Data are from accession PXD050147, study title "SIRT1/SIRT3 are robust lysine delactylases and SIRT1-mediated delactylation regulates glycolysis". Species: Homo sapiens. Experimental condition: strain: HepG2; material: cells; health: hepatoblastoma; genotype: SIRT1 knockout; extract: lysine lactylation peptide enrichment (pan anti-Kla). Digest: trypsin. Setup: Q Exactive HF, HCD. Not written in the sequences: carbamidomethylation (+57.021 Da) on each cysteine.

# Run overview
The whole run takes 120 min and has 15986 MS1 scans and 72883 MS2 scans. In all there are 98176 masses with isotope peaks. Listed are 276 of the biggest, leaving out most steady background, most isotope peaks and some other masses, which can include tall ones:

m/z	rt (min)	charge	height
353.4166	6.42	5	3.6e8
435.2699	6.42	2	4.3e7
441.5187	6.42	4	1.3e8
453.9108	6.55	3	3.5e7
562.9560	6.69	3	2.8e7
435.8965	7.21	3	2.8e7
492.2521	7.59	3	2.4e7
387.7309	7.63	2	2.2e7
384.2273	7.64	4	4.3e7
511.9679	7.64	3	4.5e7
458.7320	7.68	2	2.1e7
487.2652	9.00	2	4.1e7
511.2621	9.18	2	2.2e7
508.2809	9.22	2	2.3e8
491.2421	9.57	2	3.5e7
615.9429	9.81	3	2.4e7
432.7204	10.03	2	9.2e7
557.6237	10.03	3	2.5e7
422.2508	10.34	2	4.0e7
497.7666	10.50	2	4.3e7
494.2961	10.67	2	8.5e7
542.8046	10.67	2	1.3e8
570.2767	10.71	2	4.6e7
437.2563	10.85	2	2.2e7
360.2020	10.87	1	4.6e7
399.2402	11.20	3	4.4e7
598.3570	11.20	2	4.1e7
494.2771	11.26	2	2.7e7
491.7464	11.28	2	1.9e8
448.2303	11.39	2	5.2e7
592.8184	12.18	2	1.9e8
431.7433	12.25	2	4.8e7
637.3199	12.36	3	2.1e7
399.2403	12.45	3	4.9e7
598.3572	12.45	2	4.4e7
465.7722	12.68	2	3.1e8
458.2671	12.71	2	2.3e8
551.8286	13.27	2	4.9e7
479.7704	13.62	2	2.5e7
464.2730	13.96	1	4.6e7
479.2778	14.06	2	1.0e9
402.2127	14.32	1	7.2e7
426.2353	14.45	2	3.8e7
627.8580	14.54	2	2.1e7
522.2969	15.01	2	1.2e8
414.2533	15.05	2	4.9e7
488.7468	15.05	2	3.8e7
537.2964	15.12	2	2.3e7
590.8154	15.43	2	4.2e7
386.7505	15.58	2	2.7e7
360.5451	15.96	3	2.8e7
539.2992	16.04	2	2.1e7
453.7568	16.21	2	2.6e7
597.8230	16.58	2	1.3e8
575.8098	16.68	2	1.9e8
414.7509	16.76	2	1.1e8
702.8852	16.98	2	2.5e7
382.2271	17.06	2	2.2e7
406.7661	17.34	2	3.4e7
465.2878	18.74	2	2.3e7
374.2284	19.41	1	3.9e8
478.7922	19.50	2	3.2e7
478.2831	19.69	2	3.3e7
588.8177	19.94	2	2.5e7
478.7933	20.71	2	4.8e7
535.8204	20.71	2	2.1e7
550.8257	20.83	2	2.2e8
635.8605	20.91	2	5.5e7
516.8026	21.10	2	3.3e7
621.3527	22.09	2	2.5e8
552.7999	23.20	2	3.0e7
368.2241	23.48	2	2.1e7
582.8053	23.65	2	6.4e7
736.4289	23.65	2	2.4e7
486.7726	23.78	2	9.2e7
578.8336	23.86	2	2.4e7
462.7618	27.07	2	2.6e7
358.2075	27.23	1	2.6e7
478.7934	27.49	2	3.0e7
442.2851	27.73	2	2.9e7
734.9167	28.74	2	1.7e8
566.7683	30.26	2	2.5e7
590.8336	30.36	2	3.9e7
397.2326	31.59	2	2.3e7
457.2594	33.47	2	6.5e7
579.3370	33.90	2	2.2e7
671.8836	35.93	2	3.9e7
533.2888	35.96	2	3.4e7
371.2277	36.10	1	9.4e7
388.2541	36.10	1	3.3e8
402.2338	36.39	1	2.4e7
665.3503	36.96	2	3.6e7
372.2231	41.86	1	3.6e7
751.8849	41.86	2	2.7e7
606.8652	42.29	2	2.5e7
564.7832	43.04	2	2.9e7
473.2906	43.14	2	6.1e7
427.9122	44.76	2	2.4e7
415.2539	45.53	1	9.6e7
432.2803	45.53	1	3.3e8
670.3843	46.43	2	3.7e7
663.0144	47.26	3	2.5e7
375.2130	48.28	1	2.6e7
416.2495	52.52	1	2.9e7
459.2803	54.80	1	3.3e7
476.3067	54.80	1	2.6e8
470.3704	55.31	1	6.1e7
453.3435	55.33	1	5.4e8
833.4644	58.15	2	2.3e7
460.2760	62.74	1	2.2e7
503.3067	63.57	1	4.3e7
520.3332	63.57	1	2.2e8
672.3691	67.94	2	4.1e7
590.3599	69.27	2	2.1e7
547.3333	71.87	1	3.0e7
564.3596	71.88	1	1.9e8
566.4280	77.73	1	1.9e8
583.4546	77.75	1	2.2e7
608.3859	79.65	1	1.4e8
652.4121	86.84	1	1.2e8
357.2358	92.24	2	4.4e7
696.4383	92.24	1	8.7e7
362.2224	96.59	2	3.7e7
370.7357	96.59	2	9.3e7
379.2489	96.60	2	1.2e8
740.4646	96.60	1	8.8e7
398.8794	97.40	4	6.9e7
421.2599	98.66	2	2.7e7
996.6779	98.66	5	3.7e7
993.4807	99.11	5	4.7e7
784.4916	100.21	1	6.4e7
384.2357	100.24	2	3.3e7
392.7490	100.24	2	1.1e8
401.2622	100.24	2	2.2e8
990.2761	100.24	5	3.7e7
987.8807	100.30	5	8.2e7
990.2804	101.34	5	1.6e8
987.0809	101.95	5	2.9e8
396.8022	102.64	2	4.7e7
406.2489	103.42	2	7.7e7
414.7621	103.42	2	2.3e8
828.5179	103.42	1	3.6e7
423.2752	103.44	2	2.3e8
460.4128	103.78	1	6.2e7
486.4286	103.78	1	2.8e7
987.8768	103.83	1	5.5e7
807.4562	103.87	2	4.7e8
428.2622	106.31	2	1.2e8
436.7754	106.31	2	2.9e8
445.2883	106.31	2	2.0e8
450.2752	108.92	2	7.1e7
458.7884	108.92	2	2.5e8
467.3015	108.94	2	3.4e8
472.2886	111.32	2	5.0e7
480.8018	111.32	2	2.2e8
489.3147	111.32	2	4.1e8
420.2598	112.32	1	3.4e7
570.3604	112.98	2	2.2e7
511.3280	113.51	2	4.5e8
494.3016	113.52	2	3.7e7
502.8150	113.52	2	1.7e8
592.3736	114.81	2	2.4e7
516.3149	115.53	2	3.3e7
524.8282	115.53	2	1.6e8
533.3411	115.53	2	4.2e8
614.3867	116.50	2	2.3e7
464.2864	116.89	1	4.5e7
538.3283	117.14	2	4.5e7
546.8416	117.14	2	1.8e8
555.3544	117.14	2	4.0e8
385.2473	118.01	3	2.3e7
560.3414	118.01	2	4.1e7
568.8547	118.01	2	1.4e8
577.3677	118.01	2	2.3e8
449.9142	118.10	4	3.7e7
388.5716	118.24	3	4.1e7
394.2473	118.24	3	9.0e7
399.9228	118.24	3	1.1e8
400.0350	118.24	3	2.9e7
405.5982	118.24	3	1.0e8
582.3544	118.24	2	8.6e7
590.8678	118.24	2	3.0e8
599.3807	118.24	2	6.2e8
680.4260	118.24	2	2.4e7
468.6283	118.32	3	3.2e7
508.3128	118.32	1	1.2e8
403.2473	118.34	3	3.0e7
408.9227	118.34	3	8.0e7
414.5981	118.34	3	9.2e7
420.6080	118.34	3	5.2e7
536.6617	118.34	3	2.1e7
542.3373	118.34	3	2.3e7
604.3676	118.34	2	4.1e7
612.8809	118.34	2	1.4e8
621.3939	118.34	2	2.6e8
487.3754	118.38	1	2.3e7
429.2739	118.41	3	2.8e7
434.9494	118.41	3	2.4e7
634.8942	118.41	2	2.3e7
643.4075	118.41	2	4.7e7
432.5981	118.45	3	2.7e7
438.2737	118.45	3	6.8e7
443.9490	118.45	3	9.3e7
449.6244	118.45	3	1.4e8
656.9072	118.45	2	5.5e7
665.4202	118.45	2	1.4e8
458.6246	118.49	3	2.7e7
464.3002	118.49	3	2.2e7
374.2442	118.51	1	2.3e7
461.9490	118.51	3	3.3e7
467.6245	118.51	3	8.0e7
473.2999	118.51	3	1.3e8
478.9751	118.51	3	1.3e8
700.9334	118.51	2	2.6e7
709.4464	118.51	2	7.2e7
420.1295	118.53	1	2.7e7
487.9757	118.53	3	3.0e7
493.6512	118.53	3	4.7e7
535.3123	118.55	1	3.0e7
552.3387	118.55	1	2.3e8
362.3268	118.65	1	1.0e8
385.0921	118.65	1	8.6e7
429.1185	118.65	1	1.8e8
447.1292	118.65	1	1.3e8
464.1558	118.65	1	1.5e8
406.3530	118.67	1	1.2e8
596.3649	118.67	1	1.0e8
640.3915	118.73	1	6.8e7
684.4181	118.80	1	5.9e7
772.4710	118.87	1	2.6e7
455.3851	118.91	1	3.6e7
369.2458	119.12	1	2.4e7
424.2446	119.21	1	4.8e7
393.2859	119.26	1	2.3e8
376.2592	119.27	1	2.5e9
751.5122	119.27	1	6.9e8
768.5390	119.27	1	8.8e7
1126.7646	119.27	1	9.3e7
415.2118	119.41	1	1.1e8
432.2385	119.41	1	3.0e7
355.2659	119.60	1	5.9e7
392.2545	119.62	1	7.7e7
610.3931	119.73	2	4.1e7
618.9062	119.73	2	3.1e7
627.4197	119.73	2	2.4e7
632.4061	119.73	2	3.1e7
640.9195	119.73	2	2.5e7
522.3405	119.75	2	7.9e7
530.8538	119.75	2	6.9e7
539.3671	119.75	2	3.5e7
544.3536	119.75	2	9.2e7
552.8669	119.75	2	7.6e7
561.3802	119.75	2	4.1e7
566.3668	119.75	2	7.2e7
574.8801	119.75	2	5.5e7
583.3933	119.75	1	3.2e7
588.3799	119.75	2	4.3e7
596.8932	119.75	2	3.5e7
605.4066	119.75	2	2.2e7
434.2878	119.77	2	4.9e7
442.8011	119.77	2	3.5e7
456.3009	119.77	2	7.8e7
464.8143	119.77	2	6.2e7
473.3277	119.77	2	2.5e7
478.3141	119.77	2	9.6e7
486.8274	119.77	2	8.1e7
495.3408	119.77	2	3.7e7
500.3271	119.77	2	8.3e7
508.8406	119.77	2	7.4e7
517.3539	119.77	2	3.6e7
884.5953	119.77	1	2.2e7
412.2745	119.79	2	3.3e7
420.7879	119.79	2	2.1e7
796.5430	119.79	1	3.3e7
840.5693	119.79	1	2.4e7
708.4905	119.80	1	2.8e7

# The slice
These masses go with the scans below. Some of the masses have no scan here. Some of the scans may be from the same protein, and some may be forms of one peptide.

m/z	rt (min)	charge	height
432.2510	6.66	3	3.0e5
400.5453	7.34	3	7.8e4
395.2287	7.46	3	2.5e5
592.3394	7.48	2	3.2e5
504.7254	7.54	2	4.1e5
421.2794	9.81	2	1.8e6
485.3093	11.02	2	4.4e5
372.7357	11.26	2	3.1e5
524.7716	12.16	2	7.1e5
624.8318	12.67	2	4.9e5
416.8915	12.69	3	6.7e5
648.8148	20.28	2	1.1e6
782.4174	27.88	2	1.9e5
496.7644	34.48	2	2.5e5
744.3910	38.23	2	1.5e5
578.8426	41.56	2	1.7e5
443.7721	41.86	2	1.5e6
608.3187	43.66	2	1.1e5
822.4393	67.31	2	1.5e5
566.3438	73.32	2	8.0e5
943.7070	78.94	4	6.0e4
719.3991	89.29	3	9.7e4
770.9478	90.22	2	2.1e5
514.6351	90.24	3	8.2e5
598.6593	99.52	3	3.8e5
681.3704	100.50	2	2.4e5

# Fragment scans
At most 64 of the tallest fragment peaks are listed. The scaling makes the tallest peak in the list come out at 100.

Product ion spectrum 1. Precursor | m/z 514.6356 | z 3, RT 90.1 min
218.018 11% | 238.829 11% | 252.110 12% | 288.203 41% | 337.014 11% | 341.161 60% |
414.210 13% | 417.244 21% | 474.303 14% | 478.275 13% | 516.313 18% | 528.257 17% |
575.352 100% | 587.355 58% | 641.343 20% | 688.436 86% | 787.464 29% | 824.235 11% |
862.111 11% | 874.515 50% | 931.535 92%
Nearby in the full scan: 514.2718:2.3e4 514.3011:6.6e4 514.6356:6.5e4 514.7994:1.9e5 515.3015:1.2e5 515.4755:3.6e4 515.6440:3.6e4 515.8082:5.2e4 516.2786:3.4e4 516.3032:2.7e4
Fragment matches:
y2 288.203
y3 417.244
y4 516.313
y5 587.355
y6 787.464
b3 414.210
b4 528.257
b5 641.343
int(IHNL) 478.275
Plausible peptides:
  YIHNLLK[Lactyl]AVEIR as its M+1 isotope (confidence 90%)

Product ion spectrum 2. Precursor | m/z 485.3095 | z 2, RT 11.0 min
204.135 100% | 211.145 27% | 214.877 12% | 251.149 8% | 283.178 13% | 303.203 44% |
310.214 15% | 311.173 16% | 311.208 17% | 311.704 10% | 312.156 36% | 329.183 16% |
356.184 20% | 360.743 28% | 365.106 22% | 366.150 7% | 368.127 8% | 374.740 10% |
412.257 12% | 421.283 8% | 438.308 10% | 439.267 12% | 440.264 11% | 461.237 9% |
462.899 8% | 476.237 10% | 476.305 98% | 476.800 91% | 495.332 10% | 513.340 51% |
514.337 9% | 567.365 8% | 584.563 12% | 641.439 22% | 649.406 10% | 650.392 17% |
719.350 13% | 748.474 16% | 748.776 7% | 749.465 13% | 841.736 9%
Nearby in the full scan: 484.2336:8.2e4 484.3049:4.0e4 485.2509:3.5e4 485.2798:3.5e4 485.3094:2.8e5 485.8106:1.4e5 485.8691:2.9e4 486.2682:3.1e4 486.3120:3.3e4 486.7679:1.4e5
Fragment matches:
y2 204.135
y3 303.203
y5 513.340
y6 641.439
y7(2+) 421.283
b2 329.183
b7(2+) 412.257
b2-H2O 311.173
b2-NH3 312.156
b3-H2O 439.267
b5-H2O 649.406
b5-NH3 650.392
b6-H2O 748.474
b6-NH3 749.465
b6-H2O(2+) 374.740
precursor-H2O(2+) 476.305
precursor-NH3(2+) 476.800
int(PL) 211.145
int(PLV) 310.214
int(KPLV) 438.308
Plausible peptides:
  QK[Lactyl]KPLVGK (confidence 90%)

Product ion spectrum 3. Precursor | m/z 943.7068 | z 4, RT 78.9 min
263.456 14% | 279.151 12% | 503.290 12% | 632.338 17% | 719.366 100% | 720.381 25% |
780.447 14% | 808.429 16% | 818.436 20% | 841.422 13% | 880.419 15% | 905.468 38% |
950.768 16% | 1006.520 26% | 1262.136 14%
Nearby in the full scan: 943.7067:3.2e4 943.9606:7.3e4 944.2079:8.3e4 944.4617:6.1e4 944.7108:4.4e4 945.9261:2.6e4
Fragment matches:
y4 503.290
y5 632.338
y6 719.366
y7 818.436
y9 1006.520
b6 808.429
b7 905.468
b22(3+) 841.422
Plausible peptides:
  K[Lactyl]TQQLHPVLQKPSVFGNDSDDDDETSVSESLQR (confidence 25%)
  KTQQLHPVLQK[Lactyl]PSVFGNDSDDDDETSVSESLQR (confidence 5%)

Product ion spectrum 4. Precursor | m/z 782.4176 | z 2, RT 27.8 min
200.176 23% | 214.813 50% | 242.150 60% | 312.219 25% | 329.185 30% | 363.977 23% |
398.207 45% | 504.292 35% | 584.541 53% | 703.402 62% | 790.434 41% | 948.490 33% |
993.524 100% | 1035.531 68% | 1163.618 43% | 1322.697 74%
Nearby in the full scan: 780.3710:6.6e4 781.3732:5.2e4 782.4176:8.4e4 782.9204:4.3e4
Fragment matches:
y6 703.402
y7 790.434
y9 948.490
y10 1035.531
y13 1322.697
b2 242.150
b3 329.185
b4-H2O 398.207
Plausible peptides:
  IQSSLSSASPSK[Lactyl]ATK (confidence 35%)

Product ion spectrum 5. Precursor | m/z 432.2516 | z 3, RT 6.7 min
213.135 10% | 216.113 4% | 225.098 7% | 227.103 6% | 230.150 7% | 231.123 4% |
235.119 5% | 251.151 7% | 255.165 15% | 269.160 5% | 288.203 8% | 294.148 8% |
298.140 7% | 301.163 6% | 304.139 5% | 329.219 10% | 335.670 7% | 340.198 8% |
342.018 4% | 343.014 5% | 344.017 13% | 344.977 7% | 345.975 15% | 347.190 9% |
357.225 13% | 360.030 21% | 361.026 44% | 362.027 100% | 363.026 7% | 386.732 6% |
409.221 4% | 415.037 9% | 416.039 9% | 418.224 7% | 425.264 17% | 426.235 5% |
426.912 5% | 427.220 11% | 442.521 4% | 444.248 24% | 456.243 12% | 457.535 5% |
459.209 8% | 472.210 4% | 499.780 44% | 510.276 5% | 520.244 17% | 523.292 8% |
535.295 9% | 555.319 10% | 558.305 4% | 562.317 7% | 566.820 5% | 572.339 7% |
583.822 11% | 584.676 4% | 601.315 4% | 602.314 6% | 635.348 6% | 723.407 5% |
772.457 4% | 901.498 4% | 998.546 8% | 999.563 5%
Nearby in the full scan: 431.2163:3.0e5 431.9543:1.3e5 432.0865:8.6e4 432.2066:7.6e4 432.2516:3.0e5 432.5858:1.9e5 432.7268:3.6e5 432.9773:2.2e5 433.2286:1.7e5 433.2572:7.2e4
Fragment matches:
y3 347.190
y4 444.248
y5 572.339
y6 772.457
y6(2+) 386.732
y7 901.498
y8 998.546
y8(2+) 499.780
y9(2+) 535.295
y10(2+) 583.822
b5 523.292
b6 723.407
y4-H2O 426.235
y4-NH3 427.220
y5-NH3 555.319
int(APE) 298.140
Plausible peptides:
  KPAPEK[Lactyl]KPAEK (confidence 75%)

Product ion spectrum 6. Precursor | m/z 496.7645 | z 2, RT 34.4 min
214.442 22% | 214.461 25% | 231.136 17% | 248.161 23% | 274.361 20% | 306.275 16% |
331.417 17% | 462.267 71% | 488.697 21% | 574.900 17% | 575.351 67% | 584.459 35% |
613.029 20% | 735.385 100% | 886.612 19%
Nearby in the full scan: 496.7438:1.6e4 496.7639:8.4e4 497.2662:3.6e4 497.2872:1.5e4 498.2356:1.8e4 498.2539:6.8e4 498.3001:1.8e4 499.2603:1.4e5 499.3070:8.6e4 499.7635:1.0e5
Fragment matches:
y3 462.267
y4 575.351
y5 735.385
Plausible peptides:
  SGLCLSK[Lactyl]R (confidence 40%)

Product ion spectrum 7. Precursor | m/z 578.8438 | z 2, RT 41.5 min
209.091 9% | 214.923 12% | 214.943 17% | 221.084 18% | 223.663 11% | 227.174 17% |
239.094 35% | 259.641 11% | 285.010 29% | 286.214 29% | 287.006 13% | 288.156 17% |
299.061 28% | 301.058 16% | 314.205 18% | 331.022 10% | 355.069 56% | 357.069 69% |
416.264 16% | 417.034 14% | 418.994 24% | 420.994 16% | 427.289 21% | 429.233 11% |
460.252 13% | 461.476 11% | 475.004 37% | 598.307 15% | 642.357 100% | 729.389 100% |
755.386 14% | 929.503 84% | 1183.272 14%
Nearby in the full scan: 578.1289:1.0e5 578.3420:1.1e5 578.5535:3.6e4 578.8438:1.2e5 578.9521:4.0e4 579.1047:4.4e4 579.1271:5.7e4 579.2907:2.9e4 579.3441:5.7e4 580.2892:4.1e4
Fragment matches:
y3 416.264
y5 642.357
y6 729.389
y7 929.503
b2 227.174
b3 427.289
Plausible peptides:
  ILK[Lactyl]SPEIQR as its M+1 isotope (confidence 90%)

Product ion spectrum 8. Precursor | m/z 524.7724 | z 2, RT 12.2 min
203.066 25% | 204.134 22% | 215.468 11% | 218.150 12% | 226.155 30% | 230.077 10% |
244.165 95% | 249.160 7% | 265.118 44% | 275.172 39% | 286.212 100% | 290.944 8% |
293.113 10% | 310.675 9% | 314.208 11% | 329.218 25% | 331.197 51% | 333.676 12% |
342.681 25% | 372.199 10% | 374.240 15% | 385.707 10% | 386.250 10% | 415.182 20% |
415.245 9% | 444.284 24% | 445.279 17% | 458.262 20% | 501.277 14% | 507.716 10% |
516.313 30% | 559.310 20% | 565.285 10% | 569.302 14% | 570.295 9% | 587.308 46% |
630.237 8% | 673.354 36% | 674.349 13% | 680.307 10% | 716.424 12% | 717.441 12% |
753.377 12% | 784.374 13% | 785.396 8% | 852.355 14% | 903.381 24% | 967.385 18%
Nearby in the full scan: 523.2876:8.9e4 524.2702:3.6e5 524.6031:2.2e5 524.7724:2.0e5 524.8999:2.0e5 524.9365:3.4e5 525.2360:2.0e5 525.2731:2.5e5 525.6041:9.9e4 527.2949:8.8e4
Fragment matches:
y2 204.134
y3 275.172
y4 374.240
y5 445.279
y6 516.313
y7 716.424
b2 203.066
Plausible peptides:
  SDEK[Lactyl]AAVAGK as its M+1 isotope (confidence 90%)

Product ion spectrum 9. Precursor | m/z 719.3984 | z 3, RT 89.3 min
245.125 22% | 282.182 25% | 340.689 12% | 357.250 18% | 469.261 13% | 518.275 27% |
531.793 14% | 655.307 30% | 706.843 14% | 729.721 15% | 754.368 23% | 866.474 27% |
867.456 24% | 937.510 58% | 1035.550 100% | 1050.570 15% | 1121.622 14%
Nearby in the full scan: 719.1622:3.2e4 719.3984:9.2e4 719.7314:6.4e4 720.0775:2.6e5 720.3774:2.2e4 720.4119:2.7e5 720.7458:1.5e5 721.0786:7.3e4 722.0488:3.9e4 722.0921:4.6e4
Fragment matches:
y5 655.307
y6 754.368
y7 867.456
y9 1035.550
y9(2+) 518.275
b6(2+) 340.689
b8 866.474
b9 937.510
b9(2+) 469.261
b11 1121.622
y2-NH3 245.125
int(LAP) 282.182
Plausible peptides:
  LAHAK[Lactyl]SSVALAPALVETYSR (confidence 40%)

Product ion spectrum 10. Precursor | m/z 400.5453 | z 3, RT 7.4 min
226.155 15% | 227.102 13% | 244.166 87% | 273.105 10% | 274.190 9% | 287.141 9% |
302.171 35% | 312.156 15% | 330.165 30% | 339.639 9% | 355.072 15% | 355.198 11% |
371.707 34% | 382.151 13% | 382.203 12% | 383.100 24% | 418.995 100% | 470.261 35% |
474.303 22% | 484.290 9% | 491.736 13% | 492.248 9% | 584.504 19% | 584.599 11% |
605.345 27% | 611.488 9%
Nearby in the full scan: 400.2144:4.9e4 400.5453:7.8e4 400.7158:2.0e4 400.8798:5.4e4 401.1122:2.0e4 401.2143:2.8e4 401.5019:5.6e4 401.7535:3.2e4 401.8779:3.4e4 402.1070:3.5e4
Fragment matches:
y2 274.190
y3 474.303
y4 605.345
y5(2+) 371.707
y7-H2O(2+) 491.736
b3-NH3 312.156
Plausible peptides:
  AKEEHMK[Lactyl]VR (confidence 90%)

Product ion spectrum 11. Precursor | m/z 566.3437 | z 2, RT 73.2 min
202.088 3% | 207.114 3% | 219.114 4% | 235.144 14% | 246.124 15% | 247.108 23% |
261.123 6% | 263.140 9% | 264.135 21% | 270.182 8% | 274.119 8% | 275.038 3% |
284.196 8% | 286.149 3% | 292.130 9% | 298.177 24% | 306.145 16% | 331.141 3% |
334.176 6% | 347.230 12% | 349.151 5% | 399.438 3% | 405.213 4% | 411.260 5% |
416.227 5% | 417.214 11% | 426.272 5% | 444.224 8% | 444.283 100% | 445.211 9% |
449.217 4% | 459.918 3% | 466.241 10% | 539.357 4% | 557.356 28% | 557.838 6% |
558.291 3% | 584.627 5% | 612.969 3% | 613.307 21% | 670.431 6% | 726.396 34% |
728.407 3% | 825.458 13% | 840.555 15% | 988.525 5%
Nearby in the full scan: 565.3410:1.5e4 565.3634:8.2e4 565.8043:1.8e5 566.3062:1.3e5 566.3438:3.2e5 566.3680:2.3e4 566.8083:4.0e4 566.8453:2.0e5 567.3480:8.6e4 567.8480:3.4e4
Fragment matches:
y2 347.230
y3 444.283
y7 840.555
b2 292.130
b3 349.151
y3-H2O 426.272
y4-H2O 539.357
b2-H2O 274.119
b3-H2O 331.141
b4-H2O 444.224
b4-NH3 445.211
b5-NH3 558.291
a2 264.135
int(PK[Lactyl]-CO) 270.182
int(GLI) 284.196
int(PK[Lactyl]) 298.177
int(YGL) 334.176
int(LPK[Lactyl]) 411.260
Plausible peptides:
  QYGLILPK[Lactyl]K (confidence 70%)

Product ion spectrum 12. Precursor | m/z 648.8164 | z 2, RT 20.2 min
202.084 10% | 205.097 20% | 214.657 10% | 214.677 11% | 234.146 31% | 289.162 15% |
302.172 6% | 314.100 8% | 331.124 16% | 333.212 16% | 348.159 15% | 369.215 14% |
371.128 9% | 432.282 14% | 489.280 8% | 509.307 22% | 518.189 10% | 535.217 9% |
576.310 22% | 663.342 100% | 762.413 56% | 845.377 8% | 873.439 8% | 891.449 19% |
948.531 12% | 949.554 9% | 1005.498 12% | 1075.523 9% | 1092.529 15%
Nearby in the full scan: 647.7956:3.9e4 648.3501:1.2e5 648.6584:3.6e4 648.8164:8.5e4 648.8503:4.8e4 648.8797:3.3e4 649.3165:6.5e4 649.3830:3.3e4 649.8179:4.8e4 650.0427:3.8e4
Fragment matches:
y2 289.162
y3 489.280
y4 576.310
y5 663.342
y6 762.413
y7 891.449
y8 1005.498
y9 1092.529
b2 205.097
b5 535.217
y7-H2O 873.439
b5-NH3 518.189
int(SN) 202.084
int(SNE) 331.124
Plausible peptides:
  GFSNEVSSK[Lactyl]NR (confidence 75%)

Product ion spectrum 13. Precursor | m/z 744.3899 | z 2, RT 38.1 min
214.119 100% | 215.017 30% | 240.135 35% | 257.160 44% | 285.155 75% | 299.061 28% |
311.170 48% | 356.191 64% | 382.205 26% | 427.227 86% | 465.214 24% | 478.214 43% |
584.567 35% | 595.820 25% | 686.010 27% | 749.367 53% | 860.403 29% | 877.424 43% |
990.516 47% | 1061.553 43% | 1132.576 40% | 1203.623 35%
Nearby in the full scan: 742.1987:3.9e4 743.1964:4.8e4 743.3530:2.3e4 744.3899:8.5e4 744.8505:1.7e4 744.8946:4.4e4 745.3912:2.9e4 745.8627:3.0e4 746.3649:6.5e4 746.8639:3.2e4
Fragment matches:
y4 478.214
y6 749.367
y7 877.424
y8 990.516
y9 1061.553
y10 1132.576
y11 1203.623
b3 214.119
b4 285.155
b5 356.191
b6 427.227
y7-NH3 860.403
a4 257.160
Plausible peptides:
  AAAAAAALQAK[Lactyl]SDEK (confidence 75%)

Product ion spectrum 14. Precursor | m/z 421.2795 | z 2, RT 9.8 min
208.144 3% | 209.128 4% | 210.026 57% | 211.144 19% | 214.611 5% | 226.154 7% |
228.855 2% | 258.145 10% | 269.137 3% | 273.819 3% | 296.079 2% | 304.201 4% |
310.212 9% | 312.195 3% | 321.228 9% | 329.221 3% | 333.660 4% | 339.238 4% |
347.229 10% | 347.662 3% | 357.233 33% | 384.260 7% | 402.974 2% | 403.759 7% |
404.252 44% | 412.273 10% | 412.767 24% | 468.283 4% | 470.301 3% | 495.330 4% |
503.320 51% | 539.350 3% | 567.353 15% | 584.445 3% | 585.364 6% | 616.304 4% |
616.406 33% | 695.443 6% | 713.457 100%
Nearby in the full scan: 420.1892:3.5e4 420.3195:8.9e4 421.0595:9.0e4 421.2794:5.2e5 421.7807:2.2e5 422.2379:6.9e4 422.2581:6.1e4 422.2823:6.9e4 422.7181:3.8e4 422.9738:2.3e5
Fragment matches:
y2 347.229
y3 404.252
y4 503.320
y5 616.406
y6 713.457
y6(2+) 357.233
b2 226.154
b3 339.238
b5 495.330
b6 695.443
y2-H2O 329.221
b2-H2O 208.144
b2-NH3 209.128
b3-H2O 321.228
b4-NH3(2+) 211.144
precursor-H2O(2+) 412.273
precursor-NH3(2+) 412.767
int(GK[Lactyl]) 258.145
int(PLV) 310.212
int(LVGK[Lactyl]) 470.301
int(PLVGK[Lactyl]) 567.353
Plausible peptides:
  KPLVGK[Lactyl]K (confidence 70%)

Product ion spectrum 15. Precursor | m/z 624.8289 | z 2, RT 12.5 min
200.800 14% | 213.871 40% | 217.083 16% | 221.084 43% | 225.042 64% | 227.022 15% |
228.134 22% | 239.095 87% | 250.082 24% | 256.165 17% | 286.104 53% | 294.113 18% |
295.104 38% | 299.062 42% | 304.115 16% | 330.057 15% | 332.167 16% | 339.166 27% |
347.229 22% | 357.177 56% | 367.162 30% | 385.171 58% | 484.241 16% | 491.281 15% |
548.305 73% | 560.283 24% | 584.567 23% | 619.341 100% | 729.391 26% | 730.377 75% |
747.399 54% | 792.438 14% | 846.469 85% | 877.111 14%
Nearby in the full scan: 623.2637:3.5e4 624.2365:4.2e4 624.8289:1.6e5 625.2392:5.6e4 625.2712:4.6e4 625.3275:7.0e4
Fragment matches:
y2 347.229
y4 491.281
y5 548.305
y6 619.341
y7 747.399
y8 846.469
b2 217.083
b3 304.115
y7-H2O 729.391
y7-NH3 730.377
b3-H2O 286.104
b4-H2O 385.171
b5-H2O 484.241
int(VQ) 228.134
Plausible peptides:
  ESSVVQAGGSK[Lactyl]K (confidence 85%)

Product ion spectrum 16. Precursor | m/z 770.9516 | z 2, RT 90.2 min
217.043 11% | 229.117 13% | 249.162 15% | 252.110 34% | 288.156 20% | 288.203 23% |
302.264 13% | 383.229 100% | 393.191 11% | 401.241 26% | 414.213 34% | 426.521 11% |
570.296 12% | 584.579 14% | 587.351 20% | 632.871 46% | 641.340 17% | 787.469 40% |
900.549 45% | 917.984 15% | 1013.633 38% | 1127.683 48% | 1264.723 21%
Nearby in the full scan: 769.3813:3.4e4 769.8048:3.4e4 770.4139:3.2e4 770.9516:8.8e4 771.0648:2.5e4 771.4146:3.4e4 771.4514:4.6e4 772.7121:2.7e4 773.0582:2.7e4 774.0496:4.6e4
Fragment matches:
y2 288.203
y5 587.351
y6 787.469
y7 900.549
y8 1013.633
y9 1127.683
y10(2+) 632.871
b3 414.213
b5 641.340
a2 249.162
int(VE) 229.117
int(HN) 252.110
Plausible peptides:
  YIHNLLK[Lactyl]AVEIR (confidence 75%)

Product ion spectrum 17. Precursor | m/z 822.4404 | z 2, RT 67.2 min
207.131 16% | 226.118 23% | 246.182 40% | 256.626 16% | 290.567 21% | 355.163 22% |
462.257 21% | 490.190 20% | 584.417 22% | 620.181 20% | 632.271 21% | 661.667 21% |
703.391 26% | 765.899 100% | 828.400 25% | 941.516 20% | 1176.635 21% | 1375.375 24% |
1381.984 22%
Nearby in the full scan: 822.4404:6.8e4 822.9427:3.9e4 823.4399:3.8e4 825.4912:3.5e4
Fragment matches:
y2 246.182
y4 462.257
y9 1176.635
y12(2+) 765.899
b6 828.400
int(PQ) 226.118
int(PQE) 355.163
Plausible peptides:
  IPQEK[Lactyl]CILQTDVK (confidence 85%)

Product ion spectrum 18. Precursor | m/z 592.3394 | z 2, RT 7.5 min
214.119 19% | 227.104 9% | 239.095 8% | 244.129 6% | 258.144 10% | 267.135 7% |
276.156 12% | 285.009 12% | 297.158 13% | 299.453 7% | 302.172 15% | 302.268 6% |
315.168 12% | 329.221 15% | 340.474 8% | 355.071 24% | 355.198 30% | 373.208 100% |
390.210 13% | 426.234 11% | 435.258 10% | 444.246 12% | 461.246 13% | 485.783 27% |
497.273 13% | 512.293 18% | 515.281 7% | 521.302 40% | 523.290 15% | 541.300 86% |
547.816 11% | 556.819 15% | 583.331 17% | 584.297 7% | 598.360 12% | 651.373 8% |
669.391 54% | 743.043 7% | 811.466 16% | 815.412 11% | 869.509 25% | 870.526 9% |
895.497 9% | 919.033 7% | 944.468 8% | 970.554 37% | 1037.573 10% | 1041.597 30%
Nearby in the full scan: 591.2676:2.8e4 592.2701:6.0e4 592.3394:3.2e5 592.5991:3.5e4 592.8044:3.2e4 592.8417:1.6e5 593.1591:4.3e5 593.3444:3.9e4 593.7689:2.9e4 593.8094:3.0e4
Fragment matches:
y2 276.156
y3 373.208
y4 444.246
y5 541.300
y6 669.391
y7 869.509
y7(2+) 435.258
y8 970.554
y8(2+) 485.783
y9 1041.597
y9(2+) 521.302
y10(2+) 556.819
b3 214.119
b4 315.168
b5 515.281
b5(2+) 258.144
b8 811.466
b10 1037.573
y3-H2O 355.198
y4-H2O 426.234
y5-H2O 523.290
y9-H2O(2+) 512.293
y10-H2O(2+) 547.816
b4-H2O 297.158
b5-H2O 497.273
precursor-H2O(2+) 583.331
int(PE) 227.104
int(AAT) 244.129
int(TK[Lactyl]) 302.172
int(K[Lactyl]K) 329.221
Plausible peptides:
  AAATK[Lactyl]KPAPEK (confidence 75%)

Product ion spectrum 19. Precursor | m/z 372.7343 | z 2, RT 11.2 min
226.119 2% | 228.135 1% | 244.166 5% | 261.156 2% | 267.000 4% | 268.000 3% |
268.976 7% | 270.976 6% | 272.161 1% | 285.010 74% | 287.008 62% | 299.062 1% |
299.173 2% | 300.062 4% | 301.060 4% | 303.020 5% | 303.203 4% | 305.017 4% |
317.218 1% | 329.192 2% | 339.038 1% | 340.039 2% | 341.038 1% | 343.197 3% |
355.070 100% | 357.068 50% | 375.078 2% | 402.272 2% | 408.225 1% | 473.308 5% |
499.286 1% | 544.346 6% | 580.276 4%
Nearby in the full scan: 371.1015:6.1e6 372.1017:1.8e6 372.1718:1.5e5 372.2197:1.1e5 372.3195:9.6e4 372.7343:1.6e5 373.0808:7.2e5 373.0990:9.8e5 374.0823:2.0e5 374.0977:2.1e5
Fragment matches:
y3 303.203
y4 402.272
y5 473.308
y6 544.346
b2 272.161
b3 343.197
b5 499.286
a2 244.166
Plausible peptides:
  K[Lactyl]AAVGVK (confidence 40%)

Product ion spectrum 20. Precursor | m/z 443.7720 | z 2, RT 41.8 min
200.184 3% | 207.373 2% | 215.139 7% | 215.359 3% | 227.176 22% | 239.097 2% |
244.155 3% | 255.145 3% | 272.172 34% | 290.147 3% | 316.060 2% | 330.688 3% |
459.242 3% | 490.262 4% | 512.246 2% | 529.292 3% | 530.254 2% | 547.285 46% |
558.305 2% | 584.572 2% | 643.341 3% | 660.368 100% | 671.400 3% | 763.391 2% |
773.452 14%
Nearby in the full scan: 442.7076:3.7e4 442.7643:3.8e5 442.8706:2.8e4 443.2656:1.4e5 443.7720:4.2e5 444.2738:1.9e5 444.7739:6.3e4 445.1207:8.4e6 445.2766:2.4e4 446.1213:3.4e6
Fragment matches:
y2 290.147
y3 490.262
y4 547.285
y5 660.368
y5(2+) 330.688
y6 773.452
b2 227.176
y4-NH3 530.254
y5-NH3 643.341
Plausible peptides:
  LLLGK[Lactyl]DR (confidence 75%)

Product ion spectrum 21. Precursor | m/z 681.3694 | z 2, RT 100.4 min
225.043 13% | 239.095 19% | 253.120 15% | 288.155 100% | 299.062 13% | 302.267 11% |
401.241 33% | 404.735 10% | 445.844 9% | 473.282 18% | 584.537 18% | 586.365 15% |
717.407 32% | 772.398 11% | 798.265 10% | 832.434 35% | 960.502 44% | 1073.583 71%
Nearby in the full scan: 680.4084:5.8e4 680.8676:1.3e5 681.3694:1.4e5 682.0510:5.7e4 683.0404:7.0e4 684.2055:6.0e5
Fragment matches:
y4 473.282
y5 586.365
y6 717.407
y7 832.434
y8 960.502
y9 1073.583
b2 288.155
b3 401.241
Plausible peptides:
  SK[Lactyl]LQDMLANLR as its M+1 isotope (confidence 90%)

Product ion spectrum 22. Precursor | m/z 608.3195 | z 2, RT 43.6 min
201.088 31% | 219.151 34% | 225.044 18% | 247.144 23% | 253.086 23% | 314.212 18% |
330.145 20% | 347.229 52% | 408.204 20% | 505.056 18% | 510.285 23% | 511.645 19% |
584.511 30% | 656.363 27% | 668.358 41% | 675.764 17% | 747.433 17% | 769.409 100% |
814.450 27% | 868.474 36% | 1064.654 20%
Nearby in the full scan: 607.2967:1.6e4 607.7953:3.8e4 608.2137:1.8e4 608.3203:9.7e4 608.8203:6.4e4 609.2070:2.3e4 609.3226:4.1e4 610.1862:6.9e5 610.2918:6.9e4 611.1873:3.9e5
Fragment matches:
y2 347.229
y3 510.285
y5 668.358
y6 769.409
y7 868.474
b2 201.088
b3-H2O 330.145
int(FV-CO) 219.151
int(FV) 247.144
Plausible peptides:
  EAFVTSAYK[Lactyl]K (confidence 75%)
  EAFVTSAYKK[Lactyl] (confidence 10%)

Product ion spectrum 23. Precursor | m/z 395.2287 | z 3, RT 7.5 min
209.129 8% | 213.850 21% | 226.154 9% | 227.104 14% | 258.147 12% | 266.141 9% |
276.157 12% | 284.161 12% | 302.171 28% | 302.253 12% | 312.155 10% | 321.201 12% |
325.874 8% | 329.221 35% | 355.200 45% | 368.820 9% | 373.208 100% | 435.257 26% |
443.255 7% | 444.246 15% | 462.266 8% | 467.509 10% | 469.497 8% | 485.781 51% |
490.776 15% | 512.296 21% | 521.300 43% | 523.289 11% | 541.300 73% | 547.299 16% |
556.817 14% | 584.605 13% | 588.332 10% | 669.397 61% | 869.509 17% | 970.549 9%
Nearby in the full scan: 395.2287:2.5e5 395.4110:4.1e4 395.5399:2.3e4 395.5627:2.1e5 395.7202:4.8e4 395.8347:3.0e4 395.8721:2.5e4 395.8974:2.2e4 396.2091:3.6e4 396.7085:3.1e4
Fragment matches:
y2 276.157
y3 373.208
y4 444.246
y5 541.300
y6 669.397
y7 869.509
y7(2+) 435.257
y8 970.549
y8(2+) 485.781
y9(2+) 521.300
y10(2+) 556.817
b5(2+) 258.147
y3-H2O 355.200
y5-H2O 523.289
y9-H2O(2+) 512.296
int(KP) 226.154
int(PE) 227.104
int(TK[Lactyl]-H2O) 284.161
int(TK[Lactyl]) 302.171
int(K[Lactyl]K) 329.221
Plausible peptides:
  AAATK[Lactyl]KPAPEK (confidence 55%)
  AAATKK[Lactyl]PAPEK (confidence 20%)

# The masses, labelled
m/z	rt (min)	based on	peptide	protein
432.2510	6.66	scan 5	KPAPEK[Lactyl]KPAEK (uncertain)	RPL4, if the peptide is right
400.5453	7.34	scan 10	AKEEHMK[Lactyl]VR	NSRP1
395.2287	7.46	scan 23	AAATK[Lactyl]KPAPEK (uncertain)	RPL4, if the peptide is right
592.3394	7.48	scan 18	AAATK[Lactyl]KPAPEK (uncertain)	RPL4, if the peptide is right
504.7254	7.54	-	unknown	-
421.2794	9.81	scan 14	KPLVGK[Lactyl]K (uncertain)	RPL4, if the peptide is right
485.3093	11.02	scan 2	QK[Lactyl]KPLVGK	RPL4
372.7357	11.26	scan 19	K[Lactyl]AAVGVK (only a guess)	RPL4, if the peptide is right
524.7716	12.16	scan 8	SDEK[Lactyl]AAVAGK as its M+1 isotope	RPL4
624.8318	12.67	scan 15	ESSVVQAGGSK[Lactyl]K	OBI1
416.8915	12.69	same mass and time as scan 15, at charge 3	ESSVVQAGGSK[Lactyl]K	OBI1
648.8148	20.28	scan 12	GFSNEVSSK[Lactyl]NR (uncertain)	NSRP1, if the peptide is right
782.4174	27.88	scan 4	IQSSLSSASPSK[Lactyl]ATK (only a guess)	OBI1, if the peptide is right
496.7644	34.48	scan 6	SGLCLSK[Lactyl]R (only a guess)	OBI1, if the peptide is right
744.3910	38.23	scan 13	AAAAAAALQAK[Lactyl]SDEK (uncertain)	RPL4, if the peptide is right
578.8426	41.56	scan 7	ILK[Lactyl]SPEIQR as its M+1 isotope	RPL4
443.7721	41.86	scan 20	LLLGK[Lactyl]DR (uncertain)	NSRP1, if the peptide is right
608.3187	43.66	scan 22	EAFVTSAYK[Lactyl]K (site uncertain)	NSRP1
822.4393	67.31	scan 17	IPQEK[Lactyl]CILQTDVK	NSRP1
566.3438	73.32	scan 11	QYGLILPK[Lactyl]K (uncertain)	NSRP1, if the peptide is right
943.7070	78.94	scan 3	K[Lactyl]TQQLHPVLQKPSVFGNDSDDDDETSVSESLQR (only a guess)	NSRP1, if the peptide is right
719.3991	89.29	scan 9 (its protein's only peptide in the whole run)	LAHAK[Lactyl]SSVALAPALVETYSR (only a guess)	MED23, if the peptide is right (rests on one peptide)
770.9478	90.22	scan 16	YIHNLLK[Lactyl]AVEIR (uncertain)	NSRP1, if the peptide is right
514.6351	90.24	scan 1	YIHNLLK[Lactyl]AVEIR as its M+1 isotope	NSRP1
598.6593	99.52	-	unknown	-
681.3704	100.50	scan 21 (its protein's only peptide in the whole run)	SK[Lactyl]LQDMLANLR as its M+1 isotope	STRN (rests on one peptide)

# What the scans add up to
- Scans 1, 10, 17 and 22: 4 peptides of Nuclear speckle splicing regulatory protein 1 (NSRP1, Q9H0G5). These scans cover residues 103-114, 141-150, 227-239 and 416-424 of its 558 residues. Scans 3, 11, 12, 16 and 20 may belong here too.
- Scans 2, 7 and 8: 3 peptides of Large ribosomal subunit protein uL4 (RPL4, P36578). These scans cover residues 292-300, 365-374 and 392-399 of its 427 residues. Scans 5, 13, 14, 18, 19 and 23 may belong here too.